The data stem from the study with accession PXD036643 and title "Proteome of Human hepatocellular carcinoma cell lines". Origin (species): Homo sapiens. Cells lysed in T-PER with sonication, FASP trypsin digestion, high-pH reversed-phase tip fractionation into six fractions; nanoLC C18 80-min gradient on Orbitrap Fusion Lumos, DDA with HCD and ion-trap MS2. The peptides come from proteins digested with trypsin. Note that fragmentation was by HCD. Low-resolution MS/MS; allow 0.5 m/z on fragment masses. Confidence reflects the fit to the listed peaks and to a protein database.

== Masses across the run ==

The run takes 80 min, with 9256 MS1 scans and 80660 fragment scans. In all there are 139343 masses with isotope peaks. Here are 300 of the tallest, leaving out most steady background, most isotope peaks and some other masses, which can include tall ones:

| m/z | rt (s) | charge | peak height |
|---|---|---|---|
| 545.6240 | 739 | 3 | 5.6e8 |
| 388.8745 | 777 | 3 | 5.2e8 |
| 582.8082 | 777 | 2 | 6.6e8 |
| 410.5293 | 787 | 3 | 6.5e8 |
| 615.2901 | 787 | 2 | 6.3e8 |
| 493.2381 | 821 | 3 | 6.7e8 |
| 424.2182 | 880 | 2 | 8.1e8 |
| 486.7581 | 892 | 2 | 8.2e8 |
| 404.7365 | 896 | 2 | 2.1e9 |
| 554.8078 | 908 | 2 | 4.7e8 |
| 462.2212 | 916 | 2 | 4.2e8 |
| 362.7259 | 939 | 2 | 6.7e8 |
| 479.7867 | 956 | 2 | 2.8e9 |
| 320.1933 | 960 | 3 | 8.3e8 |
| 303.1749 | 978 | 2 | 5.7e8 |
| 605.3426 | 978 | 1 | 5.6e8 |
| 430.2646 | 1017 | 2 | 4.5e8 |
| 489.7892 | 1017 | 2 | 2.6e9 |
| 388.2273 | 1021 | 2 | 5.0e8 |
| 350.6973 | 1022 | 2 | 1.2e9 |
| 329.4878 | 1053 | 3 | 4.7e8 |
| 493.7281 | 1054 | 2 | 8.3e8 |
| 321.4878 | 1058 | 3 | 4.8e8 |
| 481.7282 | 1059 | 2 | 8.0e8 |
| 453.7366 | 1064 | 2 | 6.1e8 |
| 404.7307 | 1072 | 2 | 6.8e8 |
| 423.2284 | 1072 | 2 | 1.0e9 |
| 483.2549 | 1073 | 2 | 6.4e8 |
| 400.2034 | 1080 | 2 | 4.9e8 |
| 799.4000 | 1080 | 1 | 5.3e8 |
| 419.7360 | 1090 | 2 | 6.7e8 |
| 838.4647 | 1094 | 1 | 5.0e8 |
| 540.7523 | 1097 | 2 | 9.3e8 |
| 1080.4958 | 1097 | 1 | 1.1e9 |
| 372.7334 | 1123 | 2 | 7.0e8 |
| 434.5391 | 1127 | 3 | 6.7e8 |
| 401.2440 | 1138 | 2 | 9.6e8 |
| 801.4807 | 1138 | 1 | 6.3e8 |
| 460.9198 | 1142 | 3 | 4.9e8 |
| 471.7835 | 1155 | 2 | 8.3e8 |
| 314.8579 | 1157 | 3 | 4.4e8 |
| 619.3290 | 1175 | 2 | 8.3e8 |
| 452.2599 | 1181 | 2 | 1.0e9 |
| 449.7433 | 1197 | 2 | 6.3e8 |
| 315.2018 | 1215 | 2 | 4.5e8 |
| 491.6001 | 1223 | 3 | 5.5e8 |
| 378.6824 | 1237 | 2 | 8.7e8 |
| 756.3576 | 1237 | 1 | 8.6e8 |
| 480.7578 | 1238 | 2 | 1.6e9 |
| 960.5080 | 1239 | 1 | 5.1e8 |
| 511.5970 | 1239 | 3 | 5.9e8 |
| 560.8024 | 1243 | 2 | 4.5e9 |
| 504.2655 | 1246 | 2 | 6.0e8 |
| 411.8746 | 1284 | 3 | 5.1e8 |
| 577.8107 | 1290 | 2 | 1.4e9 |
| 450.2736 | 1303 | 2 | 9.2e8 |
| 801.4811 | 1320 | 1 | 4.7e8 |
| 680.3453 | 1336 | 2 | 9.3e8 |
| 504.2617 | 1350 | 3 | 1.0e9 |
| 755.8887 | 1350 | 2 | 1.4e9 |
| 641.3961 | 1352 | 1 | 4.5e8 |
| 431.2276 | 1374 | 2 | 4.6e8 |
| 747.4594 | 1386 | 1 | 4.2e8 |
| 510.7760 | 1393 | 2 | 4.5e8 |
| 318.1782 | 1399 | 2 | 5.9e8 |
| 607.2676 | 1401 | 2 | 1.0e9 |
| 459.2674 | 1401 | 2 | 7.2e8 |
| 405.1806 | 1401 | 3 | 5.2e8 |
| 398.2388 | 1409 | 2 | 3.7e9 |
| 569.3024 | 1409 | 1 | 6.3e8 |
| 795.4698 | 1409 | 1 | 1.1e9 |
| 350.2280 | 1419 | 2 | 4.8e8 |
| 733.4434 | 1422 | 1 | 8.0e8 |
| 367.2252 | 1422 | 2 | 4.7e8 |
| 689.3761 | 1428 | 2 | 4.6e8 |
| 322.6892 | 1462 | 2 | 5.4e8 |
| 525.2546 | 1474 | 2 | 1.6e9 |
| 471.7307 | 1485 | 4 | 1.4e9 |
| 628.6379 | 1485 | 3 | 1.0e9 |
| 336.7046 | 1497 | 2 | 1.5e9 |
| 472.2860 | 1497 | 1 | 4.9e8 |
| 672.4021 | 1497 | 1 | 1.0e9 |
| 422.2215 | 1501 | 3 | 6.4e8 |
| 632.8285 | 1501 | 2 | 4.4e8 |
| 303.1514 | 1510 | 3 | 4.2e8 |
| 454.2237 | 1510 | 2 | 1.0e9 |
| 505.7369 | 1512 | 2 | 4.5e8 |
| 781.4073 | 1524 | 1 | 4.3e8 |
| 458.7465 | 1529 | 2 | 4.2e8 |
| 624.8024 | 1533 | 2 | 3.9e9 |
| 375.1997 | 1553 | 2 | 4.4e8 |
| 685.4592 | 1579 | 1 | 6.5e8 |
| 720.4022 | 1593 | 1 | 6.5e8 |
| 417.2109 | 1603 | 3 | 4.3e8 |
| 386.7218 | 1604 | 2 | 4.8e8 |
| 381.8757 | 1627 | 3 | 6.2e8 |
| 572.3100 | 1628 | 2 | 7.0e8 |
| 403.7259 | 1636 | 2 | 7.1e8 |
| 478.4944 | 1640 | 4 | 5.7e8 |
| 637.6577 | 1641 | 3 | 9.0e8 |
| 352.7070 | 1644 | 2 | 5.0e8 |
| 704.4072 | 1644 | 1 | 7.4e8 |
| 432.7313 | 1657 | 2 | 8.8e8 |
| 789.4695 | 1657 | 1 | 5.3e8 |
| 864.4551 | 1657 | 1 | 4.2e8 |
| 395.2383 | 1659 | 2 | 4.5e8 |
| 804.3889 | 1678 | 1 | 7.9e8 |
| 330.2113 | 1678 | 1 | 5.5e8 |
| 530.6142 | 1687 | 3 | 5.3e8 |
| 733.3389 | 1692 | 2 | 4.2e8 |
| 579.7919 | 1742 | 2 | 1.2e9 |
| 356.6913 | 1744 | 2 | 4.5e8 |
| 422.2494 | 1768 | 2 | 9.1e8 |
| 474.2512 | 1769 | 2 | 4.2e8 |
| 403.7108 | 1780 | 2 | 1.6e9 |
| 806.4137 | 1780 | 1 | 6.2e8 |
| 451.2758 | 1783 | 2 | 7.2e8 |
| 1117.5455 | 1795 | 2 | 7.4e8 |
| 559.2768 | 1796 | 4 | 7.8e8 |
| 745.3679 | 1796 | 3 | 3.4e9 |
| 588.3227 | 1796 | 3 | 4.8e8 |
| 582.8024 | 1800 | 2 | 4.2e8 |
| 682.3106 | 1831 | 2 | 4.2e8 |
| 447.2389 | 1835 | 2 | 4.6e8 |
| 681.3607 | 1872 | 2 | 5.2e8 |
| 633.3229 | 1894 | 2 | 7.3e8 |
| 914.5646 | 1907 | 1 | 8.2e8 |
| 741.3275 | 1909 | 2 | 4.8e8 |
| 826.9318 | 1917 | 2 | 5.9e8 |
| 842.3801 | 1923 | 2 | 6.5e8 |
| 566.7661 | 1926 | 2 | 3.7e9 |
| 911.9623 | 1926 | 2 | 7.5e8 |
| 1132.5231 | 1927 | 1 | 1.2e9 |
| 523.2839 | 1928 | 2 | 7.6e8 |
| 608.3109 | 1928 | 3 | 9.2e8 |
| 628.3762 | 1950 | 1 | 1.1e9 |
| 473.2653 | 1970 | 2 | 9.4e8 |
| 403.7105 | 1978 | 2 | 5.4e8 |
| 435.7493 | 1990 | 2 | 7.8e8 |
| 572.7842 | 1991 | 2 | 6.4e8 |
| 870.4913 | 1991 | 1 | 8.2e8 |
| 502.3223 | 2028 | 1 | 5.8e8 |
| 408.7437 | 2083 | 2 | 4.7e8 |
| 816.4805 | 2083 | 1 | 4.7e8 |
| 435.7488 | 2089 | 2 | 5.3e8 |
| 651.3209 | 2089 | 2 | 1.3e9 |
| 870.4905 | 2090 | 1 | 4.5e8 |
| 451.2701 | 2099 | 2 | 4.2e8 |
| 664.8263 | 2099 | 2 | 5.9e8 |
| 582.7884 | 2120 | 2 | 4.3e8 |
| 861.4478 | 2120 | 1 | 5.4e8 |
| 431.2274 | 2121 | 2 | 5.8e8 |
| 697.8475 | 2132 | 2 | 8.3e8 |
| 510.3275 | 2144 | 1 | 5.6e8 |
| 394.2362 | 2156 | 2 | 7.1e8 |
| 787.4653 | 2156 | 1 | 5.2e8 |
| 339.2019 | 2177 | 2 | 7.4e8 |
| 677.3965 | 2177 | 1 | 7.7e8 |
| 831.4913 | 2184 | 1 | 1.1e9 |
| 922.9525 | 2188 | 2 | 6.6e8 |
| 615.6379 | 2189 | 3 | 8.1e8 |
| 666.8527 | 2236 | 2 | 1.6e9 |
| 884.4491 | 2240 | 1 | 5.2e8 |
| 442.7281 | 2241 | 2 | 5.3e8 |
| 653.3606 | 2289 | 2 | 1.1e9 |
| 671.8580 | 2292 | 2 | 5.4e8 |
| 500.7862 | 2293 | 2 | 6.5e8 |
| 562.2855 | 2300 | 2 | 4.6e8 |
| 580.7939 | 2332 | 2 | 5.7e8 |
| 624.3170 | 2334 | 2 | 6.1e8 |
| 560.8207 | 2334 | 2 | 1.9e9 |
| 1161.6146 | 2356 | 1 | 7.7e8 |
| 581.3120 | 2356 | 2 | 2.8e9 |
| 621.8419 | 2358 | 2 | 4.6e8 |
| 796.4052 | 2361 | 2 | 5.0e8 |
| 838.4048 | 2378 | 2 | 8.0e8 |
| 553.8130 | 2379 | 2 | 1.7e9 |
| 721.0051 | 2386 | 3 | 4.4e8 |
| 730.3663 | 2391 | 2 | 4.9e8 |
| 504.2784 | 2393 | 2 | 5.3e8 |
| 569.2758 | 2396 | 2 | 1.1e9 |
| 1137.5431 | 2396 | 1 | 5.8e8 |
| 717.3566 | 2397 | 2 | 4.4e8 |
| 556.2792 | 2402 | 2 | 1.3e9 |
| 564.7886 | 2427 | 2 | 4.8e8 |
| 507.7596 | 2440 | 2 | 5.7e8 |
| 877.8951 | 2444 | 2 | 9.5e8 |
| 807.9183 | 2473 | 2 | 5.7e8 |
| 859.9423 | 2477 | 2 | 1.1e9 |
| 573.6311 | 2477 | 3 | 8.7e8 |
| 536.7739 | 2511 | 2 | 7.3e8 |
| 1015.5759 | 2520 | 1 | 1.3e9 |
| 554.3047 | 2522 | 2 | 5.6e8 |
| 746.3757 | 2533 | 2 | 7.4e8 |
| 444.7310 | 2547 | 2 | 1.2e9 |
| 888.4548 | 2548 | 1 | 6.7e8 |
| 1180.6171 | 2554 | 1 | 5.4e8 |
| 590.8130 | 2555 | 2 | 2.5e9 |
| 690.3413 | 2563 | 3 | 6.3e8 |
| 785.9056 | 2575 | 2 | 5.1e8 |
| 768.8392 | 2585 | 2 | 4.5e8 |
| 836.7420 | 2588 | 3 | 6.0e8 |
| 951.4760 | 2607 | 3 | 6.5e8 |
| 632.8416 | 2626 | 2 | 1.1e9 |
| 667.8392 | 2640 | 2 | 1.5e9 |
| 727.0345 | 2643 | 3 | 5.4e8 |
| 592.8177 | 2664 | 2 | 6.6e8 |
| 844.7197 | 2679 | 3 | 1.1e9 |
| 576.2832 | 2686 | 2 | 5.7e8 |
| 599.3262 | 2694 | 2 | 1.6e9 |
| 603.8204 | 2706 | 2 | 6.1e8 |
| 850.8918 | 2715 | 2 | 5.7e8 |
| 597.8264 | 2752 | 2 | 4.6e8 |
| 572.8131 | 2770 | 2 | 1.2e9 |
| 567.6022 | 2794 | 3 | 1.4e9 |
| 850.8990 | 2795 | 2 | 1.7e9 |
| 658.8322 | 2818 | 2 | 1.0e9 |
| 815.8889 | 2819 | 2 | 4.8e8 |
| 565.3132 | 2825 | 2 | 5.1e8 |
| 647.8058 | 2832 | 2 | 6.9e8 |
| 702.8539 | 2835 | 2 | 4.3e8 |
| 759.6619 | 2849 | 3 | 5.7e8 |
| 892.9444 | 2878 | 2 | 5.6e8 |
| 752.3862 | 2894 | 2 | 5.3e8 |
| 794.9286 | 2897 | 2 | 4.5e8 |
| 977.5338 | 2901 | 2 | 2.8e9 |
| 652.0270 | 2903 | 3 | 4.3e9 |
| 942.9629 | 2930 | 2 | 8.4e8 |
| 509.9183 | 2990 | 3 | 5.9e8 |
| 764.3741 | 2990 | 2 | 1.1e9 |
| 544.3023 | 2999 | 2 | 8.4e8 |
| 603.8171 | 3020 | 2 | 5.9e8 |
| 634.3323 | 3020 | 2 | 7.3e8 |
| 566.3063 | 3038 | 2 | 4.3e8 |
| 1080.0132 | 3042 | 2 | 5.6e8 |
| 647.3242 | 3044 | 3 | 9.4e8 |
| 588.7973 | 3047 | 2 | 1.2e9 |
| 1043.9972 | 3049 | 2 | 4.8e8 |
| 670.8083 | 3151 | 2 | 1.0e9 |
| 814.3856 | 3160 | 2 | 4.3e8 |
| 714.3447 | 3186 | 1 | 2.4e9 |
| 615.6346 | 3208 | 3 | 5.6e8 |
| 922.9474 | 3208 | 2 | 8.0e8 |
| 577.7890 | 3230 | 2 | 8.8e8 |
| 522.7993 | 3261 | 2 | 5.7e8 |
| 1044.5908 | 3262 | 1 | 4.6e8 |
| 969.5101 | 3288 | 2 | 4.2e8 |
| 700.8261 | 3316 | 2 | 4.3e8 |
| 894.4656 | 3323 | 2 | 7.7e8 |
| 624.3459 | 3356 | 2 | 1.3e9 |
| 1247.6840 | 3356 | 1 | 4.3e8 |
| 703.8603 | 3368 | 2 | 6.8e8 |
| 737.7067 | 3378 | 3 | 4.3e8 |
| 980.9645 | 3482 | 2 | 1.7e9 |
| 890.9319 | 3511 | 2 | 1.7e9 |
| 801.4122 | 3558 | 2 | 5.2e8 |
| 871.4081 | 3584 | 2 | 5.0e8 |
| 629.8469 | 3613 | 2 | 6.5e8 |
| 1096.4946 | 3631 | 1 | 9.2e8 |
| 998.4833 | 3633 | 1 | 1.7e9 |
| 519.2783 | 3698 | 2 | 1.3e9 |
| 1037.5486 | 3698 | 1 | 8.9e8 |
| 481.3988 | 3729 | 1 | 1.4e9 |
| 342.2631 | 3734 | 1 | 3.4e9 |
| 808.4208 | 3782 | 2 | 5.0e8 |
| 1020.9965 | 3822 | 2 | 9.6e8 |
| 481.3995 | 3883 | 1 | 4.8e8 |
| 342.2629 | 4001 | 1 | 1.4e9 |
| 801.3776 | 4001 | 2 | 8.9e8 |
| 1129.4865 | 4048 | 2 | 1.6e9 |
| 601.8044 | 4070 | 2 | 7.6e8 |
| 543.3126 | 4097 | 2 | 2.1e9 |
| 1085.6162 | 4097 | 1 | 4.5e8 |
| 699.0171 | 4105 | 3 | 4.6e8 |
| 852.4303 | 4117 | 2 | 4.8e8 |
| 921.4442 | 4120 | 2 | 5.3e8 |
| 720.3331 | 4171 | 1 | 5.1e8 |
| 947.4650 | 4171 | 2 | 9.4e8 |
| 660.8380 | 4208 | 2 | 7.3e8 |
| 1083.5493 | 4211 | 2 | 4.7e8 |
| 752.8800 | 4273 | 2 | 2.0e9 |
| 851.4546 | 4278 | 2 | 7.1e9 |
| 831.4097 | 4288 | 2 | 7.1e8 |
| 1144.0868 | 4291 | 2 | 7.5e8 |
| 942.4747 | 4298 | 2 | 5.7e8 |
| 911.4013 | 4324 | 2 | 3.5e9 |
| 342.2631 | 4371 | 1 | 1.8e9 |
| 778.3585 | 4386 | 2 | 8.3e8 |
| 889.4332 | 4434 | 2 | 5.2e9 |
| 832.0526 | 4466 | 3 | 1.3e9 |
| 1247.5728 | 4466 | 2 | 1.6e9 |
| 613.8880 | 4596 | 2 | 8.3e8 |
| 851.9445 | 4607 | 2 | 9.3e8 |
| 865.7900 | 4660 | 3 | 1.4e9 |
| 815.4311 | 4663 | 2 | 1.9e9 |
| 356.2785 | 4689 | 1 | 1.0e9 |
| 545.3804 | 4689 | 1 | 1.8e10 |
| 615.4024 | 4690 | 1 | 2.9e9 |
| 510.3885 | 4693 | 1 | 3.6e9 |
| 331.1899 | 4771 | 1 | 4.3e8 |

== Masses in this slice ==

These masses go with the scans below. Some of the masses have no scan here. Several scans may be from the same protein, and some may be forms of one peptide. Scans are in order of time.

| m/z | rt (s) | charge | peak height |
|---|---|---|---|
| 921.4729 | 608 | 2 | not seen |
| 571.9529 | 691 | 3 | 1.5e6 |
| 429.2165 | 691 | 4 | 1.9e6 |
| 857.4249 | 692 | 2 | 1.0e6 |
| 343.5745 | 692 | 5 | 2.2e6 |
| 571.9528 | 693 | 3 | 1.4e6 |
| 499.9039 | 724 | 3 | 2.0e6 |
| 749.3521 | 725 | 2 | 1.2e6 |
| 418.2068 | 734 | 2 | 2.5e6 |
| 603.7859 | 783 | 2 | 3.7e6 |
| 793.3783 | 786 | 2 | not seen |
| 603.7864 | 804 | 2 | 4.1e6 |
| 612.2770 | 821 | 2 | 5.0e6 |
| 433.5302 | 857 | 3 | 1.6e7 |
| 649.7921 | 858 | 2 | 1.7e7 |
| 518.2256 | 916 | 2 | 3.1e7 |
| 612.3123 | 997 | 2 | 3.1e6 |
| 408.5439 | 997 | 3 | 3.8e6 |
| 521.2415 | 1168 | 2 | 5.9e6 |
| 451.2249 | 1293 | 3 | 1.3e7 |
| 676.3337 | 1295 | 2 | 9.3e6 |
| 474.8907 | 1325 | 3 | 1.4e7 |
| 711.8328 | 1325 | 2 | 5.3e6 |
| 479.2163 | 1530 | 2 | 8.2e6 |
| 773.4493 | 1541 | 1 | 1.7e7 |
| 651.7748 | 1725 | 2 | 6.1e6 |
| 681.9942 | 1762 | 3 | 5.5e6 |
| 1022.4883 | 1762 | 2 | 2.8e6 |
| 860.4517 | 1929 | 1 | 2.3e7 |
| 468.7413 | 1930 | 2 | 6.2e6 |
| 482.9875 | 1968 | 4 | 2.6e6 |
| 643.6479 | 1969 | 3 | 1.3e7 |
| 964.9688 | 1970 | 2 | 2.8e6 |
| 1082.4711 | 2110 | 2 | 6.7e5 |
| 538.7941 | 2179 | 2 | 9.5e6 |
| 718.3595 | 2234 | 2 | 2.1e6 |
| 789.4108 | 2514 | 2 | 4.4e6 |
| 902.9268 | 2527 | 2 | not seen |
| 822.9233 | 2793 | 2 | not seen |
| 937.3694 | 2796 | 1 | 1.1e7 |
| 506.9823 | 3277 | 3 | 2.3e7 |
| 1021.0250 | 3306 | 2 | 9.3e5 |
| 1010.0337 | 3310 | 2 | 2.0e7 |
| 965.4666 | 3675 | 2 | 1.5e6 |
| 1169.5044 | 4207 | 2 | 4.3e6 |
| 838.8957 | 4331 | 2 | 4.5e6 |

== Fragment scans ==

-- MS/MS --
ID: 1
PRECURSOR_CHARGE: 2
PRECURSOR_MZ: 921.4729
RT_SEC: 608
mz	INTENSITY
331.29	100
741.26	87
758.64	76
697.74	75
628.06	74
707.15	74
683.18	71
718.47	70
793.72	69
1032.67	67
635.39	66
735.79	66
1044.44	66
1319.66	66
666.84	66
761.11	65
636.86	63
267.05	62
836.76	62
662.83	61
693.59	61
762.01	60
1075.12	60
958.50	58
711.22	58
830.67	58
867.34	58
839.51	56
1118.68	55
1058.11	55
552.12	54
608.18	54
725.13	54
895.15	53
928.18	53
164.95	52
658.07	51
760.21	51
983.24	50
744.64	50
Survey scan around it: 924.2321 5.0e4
Best hit: KKHEEAIHAVAC(cam)HPSK, 90%
Protein: Striatin-4 (STRN4, Q9NRL3)
Peak labels:
y3: 331.29
y5: 628.06
y14(2+): 793.72
b5-17: 635.39
b9: 1044.44
y12: 1319.66
y13(2+): 725.13

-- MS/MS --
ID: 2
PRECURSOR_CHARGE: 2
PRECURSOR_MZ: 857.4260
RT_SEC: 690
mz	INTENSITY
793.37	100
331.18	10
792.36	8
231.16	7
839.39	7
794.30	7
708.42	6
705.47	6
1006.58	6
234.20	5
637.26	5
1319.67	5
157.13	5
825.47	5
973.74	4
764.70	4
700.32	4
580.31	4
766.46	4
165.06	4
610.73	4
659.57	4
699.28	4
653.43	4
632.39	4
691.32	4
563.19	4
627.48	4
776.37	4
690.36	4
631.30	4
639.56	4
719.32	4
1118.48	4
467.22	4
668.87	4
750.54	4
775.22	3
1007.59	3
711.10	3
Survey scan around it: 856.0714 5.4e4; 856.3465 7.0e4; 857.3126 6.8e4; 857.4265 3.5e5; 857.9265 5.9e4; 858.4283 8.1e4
Relative to scan 1, this peptide measures about 128.09 Da lighter. The peaks in common include scan 1's y3, y12 and y14(2+).
Best hit: KHEEAIHAVAC(cam)HPSK, 90%
Protein: Striatin-4 (STRN4, Q9NRL3)
Peak labels:
y14(2+): 793.37
y3: 331.18
b6: 708.42
y9: 1006.58
y2: 234.20
y12: 1319.67
y6: 699.28
b6-17: 691.32
b6-18: 690.36
y9 isotope: 1007.59

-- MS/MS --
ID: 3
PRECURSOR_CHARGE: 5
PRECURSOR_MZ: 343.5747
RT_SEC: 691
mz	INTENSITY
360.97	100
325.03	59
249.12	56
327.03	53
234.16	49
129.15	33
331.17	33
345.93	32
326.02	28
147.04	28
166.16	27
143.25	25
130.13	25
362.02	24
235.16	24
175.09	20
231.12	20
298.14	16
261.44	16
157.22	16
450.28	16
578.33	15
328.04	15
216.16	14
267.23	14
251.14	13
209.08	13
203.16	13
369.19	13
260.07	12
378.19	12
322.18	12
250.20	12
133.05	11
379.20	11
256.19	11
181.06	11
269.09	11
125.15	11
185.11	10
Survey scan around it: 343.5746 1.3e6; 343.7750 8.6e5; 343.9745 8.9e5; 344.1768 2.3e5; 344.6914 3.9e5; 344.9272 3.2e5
Best hit: KHEEAIHAVAC(cam)HPSK, 99%
Protein: Striatin-4 (STRN4, Q9NRL3)
Peak labels:
b2-17: 249.12
y2: 234.16
y1-18: 129.15
y3: 331.17
y1: 147.04
b5(2+): 298.14
y2-18: 216.16
b3-17: 378.19

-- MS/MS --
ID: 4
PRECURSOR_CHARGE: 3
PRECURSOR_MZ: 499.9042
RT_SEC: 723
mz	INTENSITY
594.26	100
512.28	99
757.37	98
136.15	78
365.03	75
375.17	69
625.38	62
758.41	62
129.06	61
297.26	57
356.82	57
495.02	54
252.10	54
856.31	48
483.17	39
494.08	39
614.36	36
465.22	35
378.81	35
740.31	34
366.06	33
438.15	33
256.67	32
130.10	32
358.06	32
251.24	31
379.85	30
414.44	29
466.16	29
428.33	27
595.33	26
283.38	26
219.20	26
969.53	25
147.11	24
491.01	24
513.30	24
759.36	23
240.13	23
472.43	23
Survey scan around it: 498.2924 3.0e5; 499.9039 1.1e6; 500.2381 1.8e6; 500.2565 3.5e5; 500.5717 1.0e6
Best hit: QGC(cam)HQYVIHNNK, 90%
Protein: Insulin receptor (INSR, P06213)
Peak labels:
y4: 512.28
imm Y: 136.15
y3: 375.17
y5: 625.38
y1-18: 129.06
b4: 483.17
y4(2+): 256.67
b7-18(2+): 428.33
y1: 147.11
y4 isotope: 513.30

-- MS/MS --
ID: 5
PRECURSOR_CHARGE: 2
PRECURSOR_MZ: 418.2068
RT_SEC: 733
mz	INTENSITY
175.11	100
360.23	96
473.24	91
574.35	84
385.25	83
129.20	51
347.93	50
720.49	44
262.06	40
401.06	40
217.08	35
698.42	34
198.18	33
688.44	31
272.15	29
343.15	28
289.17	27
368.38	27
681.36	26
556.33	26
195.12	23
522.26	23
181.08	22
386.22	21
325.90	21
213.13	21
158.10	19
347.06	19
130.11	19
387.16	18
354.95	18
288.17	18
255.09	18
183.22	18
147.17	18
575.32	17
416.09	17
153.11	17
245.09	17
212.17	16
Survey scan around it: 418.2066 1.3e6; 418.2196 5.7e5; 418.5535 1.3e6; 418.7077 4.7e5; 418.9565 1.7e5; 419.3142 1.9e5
Best hit: M(ox)NTLANR, 99%
Protein: Golgi SNAP receptor complex member 1 (GOSR1, O95249)
Peak labels:
y1: 175.11
y3: 360.23
y4: 473.24
y5: 574.35
b2: 262.06
y6: 688.44
y2-17: 272.15
y3-17: 343.15
y2: 289.17
y5-18: 556.33
y1-17: 158.10
y5 isotope: 575.32
b2-17: 245.09

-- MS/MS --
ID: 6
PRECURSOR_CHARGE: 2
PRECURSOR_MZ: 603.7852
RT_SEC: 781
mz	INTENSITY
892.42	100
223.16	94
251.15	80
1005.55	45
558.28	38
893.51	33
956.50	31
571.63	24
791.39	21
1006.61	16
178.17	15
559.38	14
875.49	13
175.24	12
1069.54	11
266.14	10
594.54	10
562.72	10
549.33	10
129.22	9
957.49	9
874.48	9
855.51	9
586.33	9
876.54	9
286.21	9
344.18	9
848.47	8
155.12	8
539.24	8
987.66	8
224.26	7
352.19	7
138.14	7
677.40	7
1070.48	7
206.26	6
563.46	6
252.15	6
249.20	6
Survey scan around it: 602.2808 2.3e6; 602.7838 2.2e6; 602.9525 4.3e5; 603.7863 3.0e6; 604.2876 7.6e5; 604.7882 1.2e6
Best hit: HLTNQYM(ox)QR, 99%
Protein: Polyadenylate-binding protein 1 (PABPC1, P11940) (or a close relative)
Peak labels:
a2: 223.16
b2: 251.15
y7: 956.50
y1: 175.24
y8: 1069.54
y7 isotope: 957.49
y6: 855.51
y2-17: 286.21
b3: 352.19
y8 isotope: 1070.48

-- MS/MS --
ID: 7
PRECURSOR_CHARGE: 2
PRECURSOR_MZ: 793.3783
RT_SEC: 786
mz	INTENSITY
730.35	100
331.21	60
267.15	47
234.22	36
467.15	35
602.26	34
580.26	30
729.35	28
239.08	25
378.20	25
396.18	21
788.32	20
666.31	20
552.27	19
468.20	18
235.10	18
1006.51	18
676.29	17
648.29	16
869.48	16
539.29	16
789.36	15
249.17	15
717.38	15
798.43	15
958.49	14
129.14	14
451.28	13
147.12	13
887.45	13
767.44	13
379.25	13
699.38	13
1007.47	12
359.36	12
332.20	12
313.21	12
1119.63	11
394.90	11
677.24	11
Against scan 3, this peptide measures about 128.10 Da lighter. Recurring here: that scan's y1, y2 and y3.
Best hit: HEEAIHAVAC(cam)HPSK, 99%
Protein: Striatin-4 (STRN4, Q9NRL3)
Peak labels:
y3: 331.21
b2: 267.15
y2: 234.22
b4: 467.15
b5: 580.26
a2: 239.08
b3-18: 378.20
b3: 396.18
b7: 788.32
a5: 552.27
y9: 1006.51
y8: 869.48
b2-18: 249.17
b6: 717.38
y7: 798.43
b9: 958.49
y1-18: 129.14
y4-17: 451.28
y1: 147.12
b8: 887.45
y6 or b6-18: 699.38
y9 isotope: 1007.47
y3-18: 313.21
y10: 1119.63
b7(2+): 394.90

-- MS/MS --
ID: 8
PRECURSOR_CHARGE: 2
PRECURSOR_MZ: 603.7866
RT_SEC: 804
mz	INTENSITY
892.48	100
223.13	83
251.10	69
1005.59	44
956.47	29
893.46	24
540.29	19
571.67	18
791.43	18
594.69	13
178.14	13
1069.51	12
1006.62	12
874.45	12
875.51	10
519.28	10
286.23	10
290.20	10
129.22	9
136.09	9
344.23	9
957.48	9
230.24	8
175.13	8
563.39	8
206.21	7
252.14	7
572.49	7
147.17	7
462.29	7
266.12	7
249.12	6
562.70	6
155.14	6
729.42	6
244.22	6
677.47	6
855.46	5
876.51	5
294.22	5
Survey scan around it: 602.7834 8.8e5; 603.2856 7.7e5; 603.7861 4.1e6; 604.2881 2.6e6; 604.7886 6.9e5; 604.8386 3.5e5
The same precursor as scan 6 and at about the same time. The peaks in common include that scan's b2, y1, y6, y7 and y8.
Best hit: HLTNQYM(ox)QR, 99%
Protein: Polyadenylate-binding protein 1 (PABPC1, P11940) (or a close relative)
Peak labels:
a2: 223.13
b2: 251.10
y7: 956.47
p-18(2+): 594.69
y8: 1069.51
y2-17: 286.23
imm Y: 136.09
y7 isotope: 957.48
y1: 175.13
a6: 729.42
y6: 855.46

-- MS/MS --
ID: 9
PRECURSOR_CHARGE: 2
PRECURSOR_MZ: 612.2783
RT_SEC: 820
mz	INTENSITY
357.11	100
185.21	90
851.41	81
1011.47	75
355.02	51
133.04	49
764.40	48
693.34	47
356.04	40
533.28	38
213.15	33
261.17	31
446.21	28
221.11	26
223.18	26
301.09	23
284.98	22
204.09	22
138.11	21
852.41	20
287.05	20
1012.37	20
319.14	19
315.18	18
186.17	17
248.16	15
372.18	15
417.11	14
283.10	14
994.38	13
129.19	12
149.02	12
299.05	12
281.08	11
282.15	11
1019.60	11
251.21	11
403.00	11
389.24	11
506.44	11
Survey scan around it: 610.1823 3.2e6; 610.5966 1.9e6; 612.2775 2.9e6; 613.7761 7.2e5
Best hit: VLC(cam)SAC(cam)SGQGGK, 99%
Protein: DnaJ homolog subfamily A member 2 (DNAJA2, O60884)
Peak labels:
a2: 185.21
y9: 851.41
y10: 1011.47
y8: 764.40
y7: 693.34
y6: 533.28
b2: 213.15
y3: 261.17
y5: 446.21
y2: 204.09
y9 isotope: 852.41
y10 isotope: 1012.37
y4-17: 372.18
y10-17: 994.38
y1-18: 129.19
y4: 389.24
y10(2+): 506.44

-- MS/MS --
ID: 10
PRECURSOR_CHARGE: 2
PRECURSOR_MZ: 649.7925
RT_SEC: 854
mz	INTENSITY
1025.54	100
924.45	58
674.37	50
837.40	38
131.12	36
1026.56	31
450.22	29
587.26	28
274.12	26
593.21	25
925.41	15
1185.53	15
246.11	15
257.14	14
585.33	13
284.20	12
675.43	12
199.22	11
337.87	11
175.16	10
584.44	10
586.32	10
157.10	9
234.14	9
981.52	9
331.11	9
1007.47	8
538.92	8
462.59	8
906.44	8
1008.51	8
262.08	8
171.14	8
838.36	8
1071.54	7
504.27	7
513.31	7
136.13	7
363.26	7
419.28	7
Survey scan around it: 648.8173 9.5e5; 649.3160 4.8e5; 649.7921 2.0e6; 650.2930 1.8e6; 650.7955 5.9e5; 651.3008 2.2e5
Best hit: LC(cam)TSYSHSSTR, 99%
Protein: Golgi SNAP receptor complex member 1 (GOSR1, O95249)
Peak labels:
y9: 1025.54
y8: 924.45
y6: 674.37
y7: 837.40
y9 isotope: 1026.56
y4: 450.22
y5: 587.26
b2: 274.12
y10(2+): 593.21
y8 isotope: 925.41
y10: 1185.53
a2: 246.11
b2-17: 257.14
y6 isotope: 675.43
y6(2+): 337.87
y1: 175.16
y10-18(2+): 584.44
y1-18: 157.10
y9-18: 1007.47
y8-18: 906.44
y7 isotope: 838.36
y9-18(2+): 504.27
y9(2+): 513.31
imm Y: 136.13
y3: 363.26
y7(2+): 419.28

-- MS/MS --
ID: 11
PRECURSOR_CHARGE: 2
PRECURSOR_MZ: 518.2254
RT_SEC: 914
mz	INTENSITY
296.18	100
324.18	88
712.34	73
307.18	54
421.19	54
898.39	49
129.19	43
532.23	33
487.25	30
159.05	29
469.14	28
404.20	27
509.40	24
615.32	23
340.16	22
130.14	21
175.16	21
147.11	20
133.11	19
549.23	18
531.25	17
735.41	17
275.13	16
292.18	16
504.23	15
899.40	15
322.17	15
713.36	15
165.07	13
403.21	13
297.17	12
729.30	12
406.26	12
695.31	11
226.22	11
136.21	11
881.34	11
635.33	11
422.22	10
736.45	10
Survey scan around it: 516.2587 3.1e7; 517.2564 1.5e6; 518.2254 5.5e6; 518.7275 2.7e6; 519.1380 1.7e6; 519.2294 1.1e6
Best hit: HWYQNC(cam)K, 99%
Protein: 2'-5'-oligoadenylate synthase 1 (OAS1, P00973)
Peak labels:
a2: 296.18
b2: 324.18
y5: 712.34
y2: 307.18
y3: 421.19
y6: 898.39
y1-18: 129.19
y4-17: 532.23
b3: 487.25
imm W: 159.05
b3-18: 469.14
y3-17: 404.20
p-18(2+): 509.40
b4: 615.32
y1: 147.11
y4: 549.23
y4-18: 531.25
y4(2+): 275.13
y6 isotope: 899.40
y5 isotope: 713.36
y3-18: 403.21
b5: 729.30
y5-17: 695.31
imm Y: 136.21
y6-17: 881.34
y3 isotope: 422.22

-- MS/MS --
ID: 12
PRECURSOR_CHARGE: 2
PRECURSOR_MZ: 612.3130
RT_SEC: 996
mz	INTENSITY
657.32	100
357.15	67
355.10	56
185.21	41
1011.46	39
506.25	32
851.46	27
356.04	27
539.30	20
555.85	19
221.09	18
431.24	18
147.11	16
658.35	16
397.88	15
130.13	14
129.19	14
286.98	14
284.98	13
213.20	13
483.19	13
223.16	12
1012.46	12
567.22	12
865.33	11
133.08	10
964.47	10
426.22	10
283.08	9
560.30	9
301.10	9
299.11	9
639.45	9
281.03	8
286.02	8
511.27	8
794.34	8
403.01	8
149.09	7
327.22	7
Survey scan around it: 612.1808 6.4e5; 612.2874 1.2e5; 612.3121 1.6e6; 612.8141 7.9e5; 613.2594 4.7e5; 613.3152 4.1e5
Best hit: IVC(cam)GHPEGGGLK, 99%
Protein: Phospholipid-transporting ATPase ABCA1 (ABCA1, O95477)
Peak labels:
y7: 657.32
b3-18: 355.10
a2: 185.21
y10: 1011.46
y10(2+): 506.25
y9: 851.46
a5: 539.30
y11(2+): 555.85
y5: 431.24
y1: 147.11
y7 isotope: 658.35
y8(2+): 397.88
y1-17: 130.13
y1-18: 129.19
b2: 213.20
y10 isotope: 1012.46
b5: 567.22
b10: 964.47
y6: 560.30
y3-18: 299.11
y8: 794.34

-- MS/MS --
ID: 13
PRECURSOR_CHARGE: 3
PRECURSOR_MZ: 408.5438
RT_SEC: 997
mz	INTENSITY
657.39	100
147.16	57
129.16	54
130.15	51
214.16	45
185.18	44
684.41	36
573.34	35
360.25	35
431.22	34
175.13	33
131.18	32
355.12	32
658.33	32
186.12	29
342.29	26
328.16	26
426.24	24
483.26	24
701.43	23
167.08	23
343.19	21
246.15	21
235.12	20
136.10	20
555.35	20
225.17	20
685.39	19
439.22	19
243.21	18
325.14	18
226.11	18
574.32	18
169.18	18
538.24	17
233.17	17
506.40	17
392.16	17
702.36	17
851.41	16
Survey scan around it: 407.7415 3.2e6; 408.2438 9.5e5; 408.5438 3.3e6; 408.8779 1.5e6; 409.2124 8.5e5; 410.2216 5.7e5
The same neutral mass as scan 12, in a different charge state and at about the same time. Recurring here: scan 12's y1, y5, y7, y9 and y10(2+).
Best hit: IVC(cam)GHPEGGGLK, 99%
Protein: Phospholipid-transporting ATPase ABCA1 (ABCA1, O95477)
Peak labels:
y7: 657.39
y1: 147.16
y1-18: 129.16
a2: 185.18
y5: 431.22
b3-18: 355.12
y7 isotope: 658.33
y2-17: 243.21
y10(2+): 506.40
y9: 851.41

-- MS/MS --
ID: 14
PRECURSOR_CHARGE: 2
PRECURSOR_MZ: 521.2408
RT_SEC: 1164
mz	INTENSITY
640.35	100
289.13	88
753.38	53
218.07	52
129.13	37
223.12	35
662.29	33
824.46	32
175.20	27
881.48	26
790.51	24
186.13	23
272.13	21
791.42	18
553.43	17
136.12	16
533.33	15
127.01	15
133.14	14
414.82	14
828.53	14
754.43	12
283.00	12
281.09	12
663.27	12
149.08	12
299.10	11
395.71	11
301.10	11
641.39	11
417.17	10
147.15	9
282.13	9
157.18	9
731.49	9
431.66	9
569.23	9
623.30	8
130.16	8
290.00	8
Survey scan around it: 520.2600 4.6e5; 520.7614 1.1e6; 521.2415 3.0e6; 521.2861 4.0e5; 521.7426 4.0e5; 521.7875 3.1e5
Best hit: C(cam)GAISTYNR, 99%
Protein: Prostaglandin reductase 1 (PTGR1, Q14914)
Peak labels:
y5: 640.35
b3 or y2: 289.13
y6: 753.38
b2: 218.07
y7: 824.46
y1: 175.20
y8: 881.48
y2-17 or b3-17: 272.13
y4: 553.43
imm Y: 136.12
a1: 133.14
y6 isotope: 754.43
y5 isotope: 641.39
y1-18: 157.18
y5-17: 623.30

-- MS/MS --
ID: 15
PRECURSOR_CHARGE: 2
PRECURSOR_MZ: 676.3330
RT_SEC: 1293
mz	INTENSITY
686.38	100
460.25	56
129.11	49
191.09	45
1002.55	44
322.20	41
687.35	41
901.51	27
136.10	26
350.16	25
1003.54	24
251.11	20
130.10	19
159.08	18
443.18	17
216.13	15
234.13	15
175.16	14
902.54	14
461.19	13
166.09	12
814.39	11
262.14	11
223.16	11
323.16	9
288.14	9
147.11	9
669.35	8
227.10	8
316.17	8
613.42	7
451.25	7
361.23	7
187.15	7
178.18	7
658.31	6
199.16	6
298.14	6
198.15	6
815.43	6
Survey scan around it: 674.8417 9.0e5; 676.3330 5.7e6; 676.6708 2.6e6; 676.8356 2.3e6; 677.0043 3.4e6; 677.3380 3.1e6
Best hit: YWTSKPEPSTR, 99%
Protein: Tripartite motif-containing protein 16 (TRIM16, O95361) (or a close relative)
Peak labels:
y6: 686.38
y4: 460.25
y9: 1002.55
a2: 322.20
y6 isotope: 687.35
y8: 901.51
b2: 350.16
y9 isotope: 1003.54
imm W: 159.08
y4-17: 443.18
y1: 175.16
y8 isotope: 902.54
y4 isotope: 461.19
y7: 814.39
y6-17: 669.35
b3: 451.25
y7 isotope: 815.43

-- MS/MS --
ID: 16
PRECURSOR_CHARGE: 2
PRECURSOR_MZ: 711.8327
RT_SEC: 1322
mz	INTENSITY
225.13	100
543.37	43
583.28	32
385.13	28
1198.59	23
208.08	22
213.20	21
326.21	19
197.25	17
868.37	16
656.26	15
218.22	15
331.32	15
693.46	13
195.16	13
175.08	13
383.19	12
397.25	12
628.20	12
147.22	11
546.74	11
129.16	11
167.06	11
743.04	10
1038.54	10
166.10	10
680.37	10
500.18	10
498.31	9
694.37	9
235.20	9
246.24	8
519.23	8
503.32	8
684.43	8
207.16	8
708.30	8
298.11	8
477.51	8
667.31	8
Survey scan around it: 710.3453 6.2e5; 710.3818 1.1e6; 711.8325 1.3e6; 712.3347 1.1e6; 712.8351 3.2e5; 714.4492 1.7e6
Best hit: SHC(cam)LMNHPDLAK, 99%
Protein: Sister chromatid cohesion protein PDS5 homolog A (PDS5A, Q29RF7) (or a close relative)
Peak labels:
b2: 225.13
y5: 543.37
b3: 385.13
y10: 1198.59
b2-17: 208.08
a2: 197.25
y2: 218.22
y3: 331.32
y1: 147.22
b9(2+): 546.74
y1-18: 129.16
y9: 1038.54
y6: 680.37
b4: 498.31
b2-18: 207.16

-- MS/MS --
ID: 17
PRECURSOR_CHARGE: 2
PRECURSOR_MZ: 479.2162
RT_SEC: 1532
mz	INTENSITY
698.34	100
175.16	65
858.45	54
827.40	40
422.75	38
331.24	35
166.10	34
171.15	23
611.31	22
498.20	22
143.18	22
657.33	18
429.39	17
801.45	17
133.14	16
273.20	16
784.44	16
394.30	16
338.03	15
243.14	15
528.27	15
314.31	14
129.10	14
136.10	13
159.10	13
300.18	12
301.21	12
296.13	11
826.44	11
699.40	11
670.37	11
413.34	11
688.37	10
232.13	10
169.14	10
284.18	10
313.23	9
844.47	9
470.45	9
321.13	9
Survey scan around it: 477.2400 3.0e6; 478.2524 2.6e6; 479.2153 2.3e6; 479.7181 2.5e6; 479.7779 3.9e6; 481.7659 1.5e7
Best hit: VC(cam)SLC(cam)YR, 99%
Protein: Pleckstrin homology domain-containing family F member 1 (PLEKHF1, Q96S99)
Peak labels:
y5: 698.34
y1: 175.16
y6: 858.45
y4: 611.31
y3: 498.20
imm Y: 136.10
y5 isotope: 699.40
a2: 232.13
p-18(2+): 470.45
y2-17: 321.13

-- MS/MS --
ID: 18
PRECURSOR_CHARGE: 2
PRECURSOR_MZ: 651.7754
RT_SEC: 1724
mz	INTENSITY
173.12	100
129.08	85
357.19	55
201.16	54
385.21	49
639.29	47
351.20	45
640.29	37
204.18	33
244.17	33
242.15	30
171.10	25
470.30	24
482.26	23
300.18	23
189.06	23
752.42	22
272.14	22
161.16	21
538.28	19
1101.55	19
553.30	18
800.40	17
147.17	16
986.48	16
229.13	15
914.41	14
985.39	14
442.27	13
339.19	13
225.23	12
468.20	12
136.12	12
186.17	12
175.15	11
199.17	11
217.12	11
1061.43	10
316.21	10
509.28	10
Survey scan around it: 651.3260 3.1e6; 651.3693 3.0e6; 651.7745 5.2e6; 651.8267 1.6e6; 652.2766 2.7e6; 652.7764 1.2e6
Best hit: TSEANC(cam)SAMFGK, 99%
Protein: Sister chromatid cohesion protein PDS5 homolog A (PDS5A, Q29RF7)
Peak labels:
y1-18: 129.08
y3: 351.20
y6: 640.29
y2: 204.18
b2-18: 171.10
y4: 482.26
b3-18: 300.18
b2: 189.06
a2: 161.16
y5: 553.30
y7: 800.40
y1: 147.17
y8: 914.41
y9: 985.39
y2-18: 186.17

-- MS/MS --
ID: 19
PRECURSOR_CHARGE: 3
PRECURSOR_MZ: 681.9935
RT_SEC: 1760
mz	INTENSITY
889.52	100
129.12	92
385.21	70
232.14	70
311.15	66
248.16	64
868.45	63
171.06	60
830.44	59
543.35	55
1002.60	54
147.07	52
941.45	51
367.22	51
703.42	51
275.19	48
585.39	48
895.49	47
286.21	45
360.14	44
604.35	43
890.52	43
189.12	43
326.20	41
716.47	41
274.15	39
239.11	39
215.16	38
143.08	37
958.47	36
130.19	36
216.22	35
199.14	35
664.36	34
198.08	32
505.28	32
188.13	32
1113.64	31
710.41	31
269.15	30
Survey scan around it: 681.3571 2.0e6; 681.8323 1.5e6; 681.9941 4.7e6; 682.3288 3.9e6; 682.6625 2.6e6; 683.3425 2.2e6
Best hit: NTVSTSHSGSFAPNNPDLAK, 90%
Protein: Rap1 GTPase-activating protein 1 (RAP1GAP, P47736)
Peak labels:
y1-18: 129.12
y8: 868.45
y5: 543.35
y1: 147.07
b10: 958.47
a2: 188.13

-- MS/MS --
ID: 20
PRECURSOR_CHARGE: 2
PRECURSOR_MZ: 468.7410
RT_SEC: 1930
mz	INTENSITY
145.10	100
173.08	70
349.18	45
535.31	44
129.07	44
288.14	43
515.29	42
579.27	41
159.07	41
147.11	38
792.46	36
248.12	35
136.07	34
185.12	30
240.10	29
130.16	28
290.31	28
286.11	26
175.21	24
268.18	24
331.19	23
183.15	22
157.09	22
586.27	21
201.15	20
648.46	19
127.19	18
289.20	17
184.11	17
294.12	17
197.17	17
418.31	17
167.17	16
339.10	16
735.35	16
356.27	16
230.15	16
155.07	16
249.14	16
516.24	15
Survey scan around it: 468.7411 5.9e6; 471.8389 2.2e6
Best hit: GSGSLWTTK, 99%
Protein: Equilibrative nucleoside transporter 3 (SLC29A3, Q9BZD2)
Peak labels:
b2: 145.10
y3: 349.18
y4: 535.31
y1-18: 129.07
imm W: 159.07
y1: 147.11
y7: 792.46
y2: 248.12
y4(2+): 268.18
y3-18: 331.19
y5: 648.46
y6: 735.35
y2-18: 230.15

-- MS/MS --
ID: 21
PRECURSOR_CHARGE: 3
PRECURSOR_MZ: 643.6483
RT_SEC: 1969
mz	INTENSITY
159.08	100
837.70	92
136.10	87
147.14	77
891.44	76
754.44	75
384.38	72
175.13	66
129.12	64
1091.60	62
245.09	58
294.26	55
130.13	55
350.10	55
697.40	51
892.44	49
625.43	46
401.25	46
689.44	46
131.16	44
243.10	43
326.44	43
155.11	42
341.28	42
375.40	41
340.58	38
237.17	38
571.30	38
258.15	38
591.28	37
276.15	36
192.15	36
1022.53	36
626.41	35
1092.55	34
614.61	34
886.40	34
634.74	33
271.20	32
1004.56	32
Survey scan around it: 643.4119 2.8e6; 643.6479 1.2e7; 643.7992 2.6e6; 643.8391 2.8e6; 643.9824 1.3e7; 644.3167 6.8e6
Best hit: ASPGWTTHSISDGKDLEK, 99%
Protein: Prostaglandin reductase 1 (PTGR1, Q14914)
Peak labels:
y15(2+): 837.70
y1: 147.14
y8: 891.44
y1-18: 129.12
y10: 1091.60
y8 isotope: 892.44
y6: 689.44
y16(3+): 591.28
y2: 276.15
y10 isotope: 1092.55
y16(2+): 886.40
y9: 1004.56

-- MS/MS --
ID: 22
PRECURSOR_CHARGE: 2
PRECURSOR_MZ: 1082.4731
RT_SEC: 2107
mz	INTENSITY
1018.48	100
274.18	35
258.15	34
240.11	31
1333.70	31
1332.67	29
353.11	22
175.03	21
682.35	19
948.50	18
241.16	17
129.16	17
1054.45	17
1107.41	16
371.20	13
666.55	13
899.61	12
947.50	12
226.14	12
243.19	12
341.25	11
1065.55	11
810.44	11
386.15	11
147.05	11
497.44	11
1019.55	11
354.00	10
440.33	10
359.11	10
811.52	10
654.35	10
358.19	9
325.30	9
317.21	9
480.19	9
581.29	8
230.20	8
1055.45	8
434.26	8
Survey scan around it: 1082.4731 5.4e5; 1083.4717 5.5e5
Best hit: EQLEATC(cam)PQC(cam)HQTFC(cam)VR, 99%
Protein: E3 ubiquitin-protein ligase RNF31 (RNF31, Q96EP0)
Peak labels:
y2: 274.18
b2: 258.15
b2-18: 240.11
y10: 1332.67
b3-18: 353.11
y1: 175.03
y5: 682.35
y8: 1107.41
b3: 371.20
y7: 947.50
y6: 810.44
b6-18: 654.35
y4: 581.29
a2: 230.20
y3: 434.26

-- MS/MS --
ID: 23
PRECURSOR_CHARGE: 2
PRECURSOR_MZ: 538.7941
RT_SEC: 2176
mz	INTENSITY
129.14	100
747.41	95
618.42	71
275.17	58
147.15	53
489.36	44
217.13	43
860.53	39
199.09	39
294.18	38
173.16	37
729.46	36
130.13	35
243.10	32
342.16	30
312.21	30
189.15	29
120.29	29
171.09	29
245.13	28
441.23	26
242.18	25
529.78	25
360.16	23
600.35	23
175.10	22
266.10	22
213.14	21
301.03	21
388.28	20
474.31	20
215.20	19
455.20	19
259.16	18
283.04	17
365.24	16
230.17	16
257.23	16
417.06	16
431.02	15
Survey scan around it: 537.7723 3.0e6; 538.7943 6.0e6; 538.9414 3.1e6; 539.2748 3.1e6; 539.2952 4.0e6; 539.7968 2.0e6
Best hit: ESLEETLKK, 99%
Protein: Prostaglandin reductase 1 (PTGR1, Q14914)
Peak labels:
y1-18: 129.14
y6: 747.41
y5: 618.42
y2: 275.17
y1: 147.15
y4: 489.36
b2: 217.13
y7: 860.53
b2-18: 199.09
b3-18: 312.21
a2: 189.15
y4(2+): 245.13
b4-18: 441.23
p-18(2+): 529.78
y5-18: 600.35
y3: 388.28
y8(2+): 474.31
y6-18(2+): 365.24
y2-18: 257.23
y7(2+): 431.02

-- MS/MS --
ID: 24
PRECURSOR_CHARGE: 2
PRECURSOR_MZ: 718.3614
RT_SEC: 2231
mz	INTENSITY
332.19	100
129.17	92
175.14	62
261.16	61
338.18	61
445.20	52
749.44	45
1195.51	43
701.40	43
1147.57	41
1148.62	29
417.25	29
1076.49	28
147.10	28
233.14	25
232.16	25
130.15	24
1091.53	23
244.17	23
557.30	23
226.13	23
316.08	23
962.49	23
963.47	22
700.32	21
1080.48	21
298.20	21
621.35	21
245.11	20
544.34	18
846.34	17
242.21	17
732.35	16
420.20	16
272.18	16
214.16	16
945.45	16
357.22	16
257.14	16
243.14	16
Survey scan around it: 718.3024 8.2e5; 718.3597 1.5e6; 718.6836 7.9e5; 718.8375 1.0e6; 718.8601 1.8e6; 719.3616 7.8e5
Best hit: unassigned

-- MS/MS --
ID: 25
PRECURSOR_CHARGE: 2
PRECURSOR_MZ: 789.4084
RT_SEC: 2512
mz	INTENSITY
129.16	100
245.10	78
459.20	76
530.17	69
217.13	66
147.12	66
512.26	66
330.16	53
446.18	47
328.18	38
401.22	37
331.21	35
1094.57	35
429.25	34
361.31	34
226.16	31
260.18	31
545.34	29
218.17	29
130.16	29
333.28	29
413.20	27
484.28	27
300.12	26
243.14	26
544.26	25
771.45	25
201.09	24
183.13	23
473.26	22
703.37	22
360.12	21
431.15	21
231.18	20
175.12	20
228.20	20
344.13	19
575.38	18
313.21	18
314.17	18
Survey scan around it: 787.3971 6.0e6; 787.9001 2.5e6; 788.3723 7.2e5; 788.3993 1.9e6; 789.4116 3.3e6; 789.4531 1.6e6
Best hit: LNKQDEFGALESVK, 90%
Protein: Glycine cleavage system H protein, mitochondrial (GCSH, P23434)
Peak labels:
y1-18: 129.16
y1: 147.12
a3: 328.18
y10: 1094.57
y3: 333.28
b4: 484.28
y7: 703.37
b2 or y2-18: 228.20
y5: 575.38

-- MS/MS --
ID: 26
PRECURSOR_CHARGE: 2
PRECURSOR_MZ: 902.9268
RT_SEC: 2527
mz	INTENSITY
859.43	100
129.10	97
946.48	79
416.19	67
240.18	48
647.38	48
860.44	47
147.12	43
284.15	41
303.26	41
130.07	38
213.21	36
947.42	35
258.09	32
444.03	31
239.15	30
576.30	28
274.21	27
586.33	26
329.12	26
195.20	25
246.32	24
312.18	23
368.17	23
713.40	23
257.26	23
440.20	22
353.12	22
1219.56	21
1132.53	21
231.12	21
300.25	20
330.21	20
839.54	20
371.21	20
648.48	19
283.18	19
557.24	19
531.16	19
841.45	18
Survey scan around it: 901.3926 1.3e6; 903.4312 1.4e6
Best hit: KQEAESWSPDAC(cam)LGVK, 99%
Protein: Rab5 GDP/GTP exchange factor (RABGEF1, Q9UJ41)
Peak labels:
y8 or b7: 859.43
y1-18: 129.10
y9: 946.48
y4: 416.19
b2-17: 240.18
y6: 647.38
y1: 147.12
y3: 303.26
y9 isotope: 947.42
b2-18: 239.15
y5: 576.30
b5: 586.33
y2: 246.32
b3-18: 368.17
b2: 257.26
b4-17: 440.20
y11: 1219.56
y10: 1132.53
y6 isotope: 648.48
b7-18 or y8-18: 841.45

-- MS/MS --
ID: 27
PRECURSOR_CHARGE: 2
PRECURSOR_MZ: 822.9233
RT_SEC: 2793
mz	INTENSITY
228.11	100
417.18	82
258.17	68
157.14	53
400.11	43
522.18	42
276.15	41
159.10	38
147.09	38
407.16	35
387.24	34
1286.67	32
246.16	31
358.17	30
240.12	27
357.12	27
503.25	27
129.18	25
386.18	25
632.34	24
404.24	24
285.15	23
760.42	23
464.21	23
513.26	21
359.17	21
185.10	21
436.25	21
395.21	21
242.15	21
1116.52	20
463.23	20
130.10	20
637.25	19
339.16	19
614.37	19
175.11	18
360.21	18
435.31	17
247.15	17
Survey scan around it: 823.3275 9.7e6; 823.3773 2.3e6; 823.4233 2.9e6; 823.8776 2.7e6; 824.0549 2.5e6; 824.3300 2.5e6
Best hit: SSAIGIENIQEVQEK, 99%
Protein: Rap1 GTPase-activating protein 1 (RAP1GAP, P47736)
Peak labels:
b3-18: 228.11
y2-18: 258.17
b2-18: 157.14
y2: 276.15
y1 or a2: 147.09
y3-17: 387.24
y11: 1286.67
b3: 246.16
y4: 503.25
y1-18: 129.18
y3-18: 386.18
y5: 632.34
y3: 404.24
y6: 760.42
b4: 359.17
y9: 1116.52
y5-18: 614.37
b2: 175.11

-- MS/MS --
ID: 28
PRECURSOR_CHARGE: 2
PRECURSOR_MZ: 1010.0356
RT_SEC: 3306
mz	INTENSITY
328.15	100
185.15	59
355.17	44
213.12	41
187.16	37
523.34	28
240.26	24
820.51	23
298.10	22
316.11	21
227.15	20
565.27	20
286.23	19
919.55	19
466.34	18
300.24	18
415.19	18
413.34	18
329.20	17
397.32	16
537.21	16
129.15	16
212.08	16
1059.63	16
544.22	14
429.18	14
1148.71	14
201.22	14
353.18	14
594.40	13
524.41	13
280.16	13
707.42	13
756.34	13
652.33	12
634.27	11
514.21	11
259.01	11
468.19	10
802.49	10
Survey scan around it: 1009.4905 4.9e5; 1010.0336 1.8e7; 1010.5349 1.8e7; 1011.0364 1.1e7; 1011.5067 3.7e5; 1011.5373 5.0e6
Best hit: IVDLGEEPEKPAPSLVGTAP, 60%; else none of these, 40%
Protein: Tripartite motif-containing protein 16 (TRIM16, O95361) (or a close relative), if the peptide is right
Peak labels:
b3: 328.15
a2: 185.15
b2: 213.12
y2: 187.16
a3: 300.24
a4: 413.34
b7: 756.34

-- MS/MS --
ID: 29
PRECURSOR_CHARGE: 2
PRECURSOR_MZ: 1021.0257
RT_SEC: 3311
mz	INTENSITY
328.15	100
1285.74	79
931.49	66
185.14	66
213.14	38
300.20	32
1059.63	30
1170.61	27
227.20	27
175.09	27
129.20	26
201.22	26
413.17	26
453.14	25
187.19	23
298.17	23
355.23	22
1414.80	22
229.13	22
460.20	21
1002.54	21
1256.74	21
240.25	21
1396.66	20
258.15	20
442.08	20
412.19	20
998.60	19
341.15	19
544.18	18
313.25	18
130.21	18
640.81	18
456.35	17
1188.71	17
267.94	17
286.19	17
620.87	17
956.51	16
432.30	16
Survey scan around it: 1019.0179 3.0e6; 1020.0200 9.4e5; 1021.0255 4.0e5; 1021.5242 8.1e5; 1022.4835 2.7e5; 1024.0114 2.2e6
Best hit: no reliable match

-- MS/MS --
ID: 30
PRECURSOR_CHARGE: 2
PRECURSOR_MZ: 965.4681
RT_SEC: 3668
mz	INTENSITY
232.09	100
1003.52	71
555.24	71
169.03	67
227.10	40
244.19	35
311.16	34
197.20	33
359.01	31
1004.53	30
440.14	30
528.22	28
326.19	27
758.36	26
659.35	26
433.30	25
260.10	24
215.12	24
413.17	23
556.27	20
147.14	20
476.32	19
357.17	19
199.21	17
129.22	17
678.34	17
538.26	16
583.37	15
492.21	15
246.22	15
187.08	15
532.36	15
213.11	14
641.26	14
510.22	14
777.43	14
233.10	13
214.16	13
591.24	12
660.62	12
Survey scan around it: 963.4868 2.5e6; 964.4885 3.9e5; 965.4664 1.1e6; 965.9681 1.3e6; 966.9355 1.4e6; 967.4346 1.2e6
Best hit: C(cam)VPVNEDIPEVSDMVVK, 99%
Protein: Rab5 GDP/GTP exchange factor (RABGEF1, Q9UJ41)
Peak labels:
a2: 232.09
y9: 1003.52
y9 isotope: 1004.53
b2: 260.10
y1: 147.14
y4: 476.32
b3: 357.17
y6: 678.34
y2: 246.22
y7: 777.43
y5: 591.24

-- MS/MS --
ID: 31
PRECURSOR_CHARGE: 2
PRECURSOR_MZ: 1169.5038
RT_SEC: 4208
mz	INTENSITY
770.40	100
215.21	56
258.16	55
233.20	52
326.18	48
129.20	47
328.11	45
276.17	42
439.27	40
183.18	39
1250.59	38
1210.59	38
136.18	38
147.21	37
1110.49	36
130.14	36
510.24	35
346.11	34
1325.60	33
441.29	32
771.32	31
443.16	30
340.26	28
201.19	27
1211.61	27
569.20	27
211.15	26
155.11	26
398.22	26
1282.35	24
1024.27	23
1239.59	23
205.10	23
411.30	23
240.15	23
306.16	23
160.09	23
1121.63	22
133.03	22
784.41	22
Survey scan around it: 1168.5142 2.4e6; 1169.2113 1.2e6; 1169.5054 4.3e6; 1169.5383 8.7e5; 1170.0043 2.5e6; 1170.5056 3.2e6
Best hit: MTLSNPSELDELMSEEAYEK with a sodium ion in place of a proton (+21.982 Da) (unlocalised), 40%; else none of these, 60%
Protein: Glycine cleavage system H protein, mitochondrial (GCSH, P23434), if the peptide is right
Peak labels:
y2-18: 258.16
b2: 233.20
y1-18: 129.20
b3-18: 328.11
y2: 276.17
y3: 439.27
imm Y: 136.18
y1: 147.21
b10: 1110.49
y4: 510.24
b3: 346.11
b11: 1239.59
a2: 205.10

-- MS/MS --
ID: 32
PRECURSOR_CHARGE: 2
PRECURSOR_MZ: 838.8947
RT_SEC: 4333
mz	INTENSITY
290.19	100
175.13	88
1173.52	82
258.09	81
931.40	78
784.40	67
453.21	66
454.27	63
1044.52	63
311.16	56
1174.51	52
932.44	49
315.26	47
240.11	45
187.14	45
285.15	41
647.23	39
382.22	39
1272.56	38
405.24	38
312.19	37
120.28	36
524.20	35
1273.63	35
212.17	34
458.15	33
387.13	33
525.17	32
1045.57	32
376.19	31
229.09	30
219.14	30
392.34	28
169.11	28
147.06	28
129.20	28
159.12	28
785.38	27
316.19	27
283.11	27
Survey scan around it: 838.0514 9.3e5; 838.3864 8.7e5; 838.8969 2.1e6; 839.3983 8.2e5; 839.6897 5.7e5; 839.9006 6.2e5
Best hit: EGAFVELFHEIDDR, 99%
Protein: Phospholipid-transporting ATPase ABCA1 (ABCA1, O95477)
Peak labels:
y2: 290.19
y1: 175.13
y9: 1173.52
b3: 258.09
y7: 931.40
y6: 784.40
y8: 1044.52
y9 isotope: 1174.51
y7 isotope: 932.44
b3-18: 240.11
b2: 187.14
y5: 647.23
y10: 1272.56
y3 or b4: 405.24
imm F: 120.28
y10 isotope: 1273.63
b4-18: 387.13
y8 isotope: 1045.57
b2-18: 169.11
a2: 159.12
y6 isotope: 785.38

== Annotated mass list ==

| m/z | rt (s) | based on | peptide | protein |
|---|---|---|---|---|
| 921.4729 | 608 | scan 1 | KKHEEAIHAVAC(cam)HPSK | STRN4 |
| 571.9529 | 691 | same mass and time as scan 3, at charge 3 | KHEEAIHAVAC(cam)HPSK | STRN4 |
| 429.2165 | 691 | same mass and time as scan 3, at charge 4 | KHEEAIHAVAC(cam)HPSK | STRN4 |
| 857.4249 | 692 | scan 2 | KHEEAIHAVAC(cam)HPSK | STRN4 |
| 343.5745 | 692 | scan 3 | KHEEAIHAVAC(cam)HPSK | STRN4 |
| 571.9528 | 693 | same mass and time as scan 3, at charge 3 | KHEEAIHAVAC(cam)HPSK | STRN4 |
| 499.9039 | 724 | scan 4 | QGC(cam)HQYVIHNNK | INSR |
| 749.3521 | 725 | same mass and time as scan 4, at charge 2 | QGC(cam)HQYVIHNNK | INSR |
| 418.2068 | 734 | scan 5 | M(ox)NTLANR | GOSR1 |
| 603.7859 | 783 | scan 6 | HLTNQYM(ox)QR | PABPC1 (or a close relative) |
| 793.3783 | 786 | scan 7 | HEEAIHAVAC(cam)HPSK | STRN4 |
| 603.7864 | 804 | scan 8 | HLTNQYM(ox)QR | PABPC1 (or a close relative) |
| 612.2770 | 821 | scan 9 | VLC(cam)SAC(cam)SGQGGK | DNAJA2 |
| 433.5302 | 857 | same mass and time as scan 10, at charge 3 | LC(cam)TSYSHSSTR | GOSR1 |
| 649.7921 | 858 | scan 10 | LC(cam)TSYSHSSTR | GOSR1 |
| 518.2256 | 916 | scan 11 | HWYQNC(cam)K | OAS1 |
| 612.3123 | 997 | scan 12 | IVC(cam)GHPEGGGLK | ABCA1 |
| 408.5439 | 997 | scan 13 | IVC(cam)GHPEGGGLK | ABCA1 |
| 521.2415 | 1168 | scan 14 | C(cam)GAISTYNR | PTGR1 |
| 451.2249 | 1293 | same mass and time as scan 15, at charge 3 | YWTSKPEPSTR | TRIM16 (or a close relative) |
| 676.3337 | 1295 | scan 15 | YWTSKPEPSTR | TRIM16 (or a close relative) |
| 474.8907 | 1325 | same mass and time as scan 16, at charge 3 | SHC(cam)LMNHPDLAK | PDS5A (or a close relative) |
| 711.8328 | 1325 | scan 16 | SHC(cam)LMNHPDLAK | PDS5A (or a close relative) |
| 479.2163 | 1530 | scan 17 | VC(cam)SLC(cam)YR | PLEKHF1 |
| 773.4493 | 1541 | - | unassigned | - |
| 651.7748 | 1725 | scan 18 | TSEANC(cam)SAMFGK | PDS5A |
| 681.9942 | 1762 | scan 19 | NTVSTSHSGSFAPNNPDLAK | RAP1GAP |
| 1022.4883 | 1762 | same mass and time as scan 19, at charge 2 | NTVSTSHSGSFAPNNPDLAK | RAP1GAP |
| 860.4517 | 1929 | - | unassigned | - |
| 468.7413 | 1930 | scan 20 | GSGSLWTTK | SLC29A3 |
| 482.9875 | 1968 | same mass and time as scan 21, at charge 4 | ASPGWTTHSISDGKDLEK | PTGR1 |
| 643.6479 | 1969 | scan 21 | ASPGWTTHSISDGKDLEK | PTGR1 |
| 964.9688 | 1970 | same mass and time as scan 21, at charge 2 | ASPGWTTHSISDGKDLEK | PTGR1 |
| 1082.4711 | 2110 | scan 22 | EQLEATC(cam)PQC(cam)HQTFC(cam)VR | RNF31 |
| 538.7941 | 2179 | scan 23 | ESLEETLKK | PTGR1 |
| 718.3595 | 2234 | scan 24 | unassigned | - |
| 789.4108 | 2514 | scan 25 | LNKQDEFGALESVK | GCSH |
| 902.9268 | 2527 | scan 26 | KQEAESWSPDAC(cam)LGVK | RABGEF1 |
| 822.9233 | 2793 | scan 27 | SSAIGIENIQEVQEK | RAP1GAP |
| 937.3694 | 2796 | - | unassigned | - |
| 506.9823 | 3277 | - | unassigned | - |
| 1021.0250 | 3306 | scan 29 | unassigned | - |
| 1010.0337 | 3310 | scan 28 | IVDLGEEPEKPAPSLVGTAP (uncertain) | TRIM16 (or a close relative), if the peptide is right |
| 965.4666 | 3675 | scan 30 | C(cam)VPVNEDIPEVSDMVVK | RABGEF1 |
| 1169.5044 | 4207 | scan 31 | MTLSNPSELDELMSEEAYEK and a sodium ion in place of a proton (+21.982 Da), position not fixed by the fragments (only a guess) | GCSH, if the peptide is right |
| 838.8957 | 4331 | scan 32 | EGAFVELFHEIDDR | ABCA1 |

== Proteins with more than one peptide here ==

- Scans 1, 2, 3 and 7: 3 peptides of Striatin-4 (STRN4, Q9NRL3). These scans cover residues 722-737 of its 753 residues.
- Scans 5 and 10: 2 peptides of Golgi SNAP receptor complex member 1 (GOSR1, O95249). These scans cover residues 33-43 and 205-211 of its 250 residues.
- Scans 12, 13 and 32: 2 peptides of Phospholipid-transporting ATPase ABCA1 (ABCA1, O95477). These scans cover residues 307-318 and 1215-1228 of its 2261 residues.
- Scans 14, 21 and 23: 3 peptides of Prostaglandin reductase 1 (PTGR1, Q14914). These scans cover residues 87-104, 197-205 and 239-247 of its 329 residues.
- Scans 16 and 18: 2 peptides of Sister chromatid cohesion protein PDS5 homolog A (PDS5A, Q29RF7). These scans cover residues 348-359 and 527-538 of its 1337 residues. 1 of the peptides could also come from a close relative.
- Scans 19 and 27: 2 peptides of Rap1 GTPase-activating protein 1 (RAP1GAP, P47736). These scans cover residues 453-472 and 498-512 of its 663 residues.
- Scans 26 and 30: 2 peptides of Rab5 GDP/GTP exchange factor (RABGEF1, Q9UJ41). These scans cover residues 254-270 and 393-408 of its 491 residues.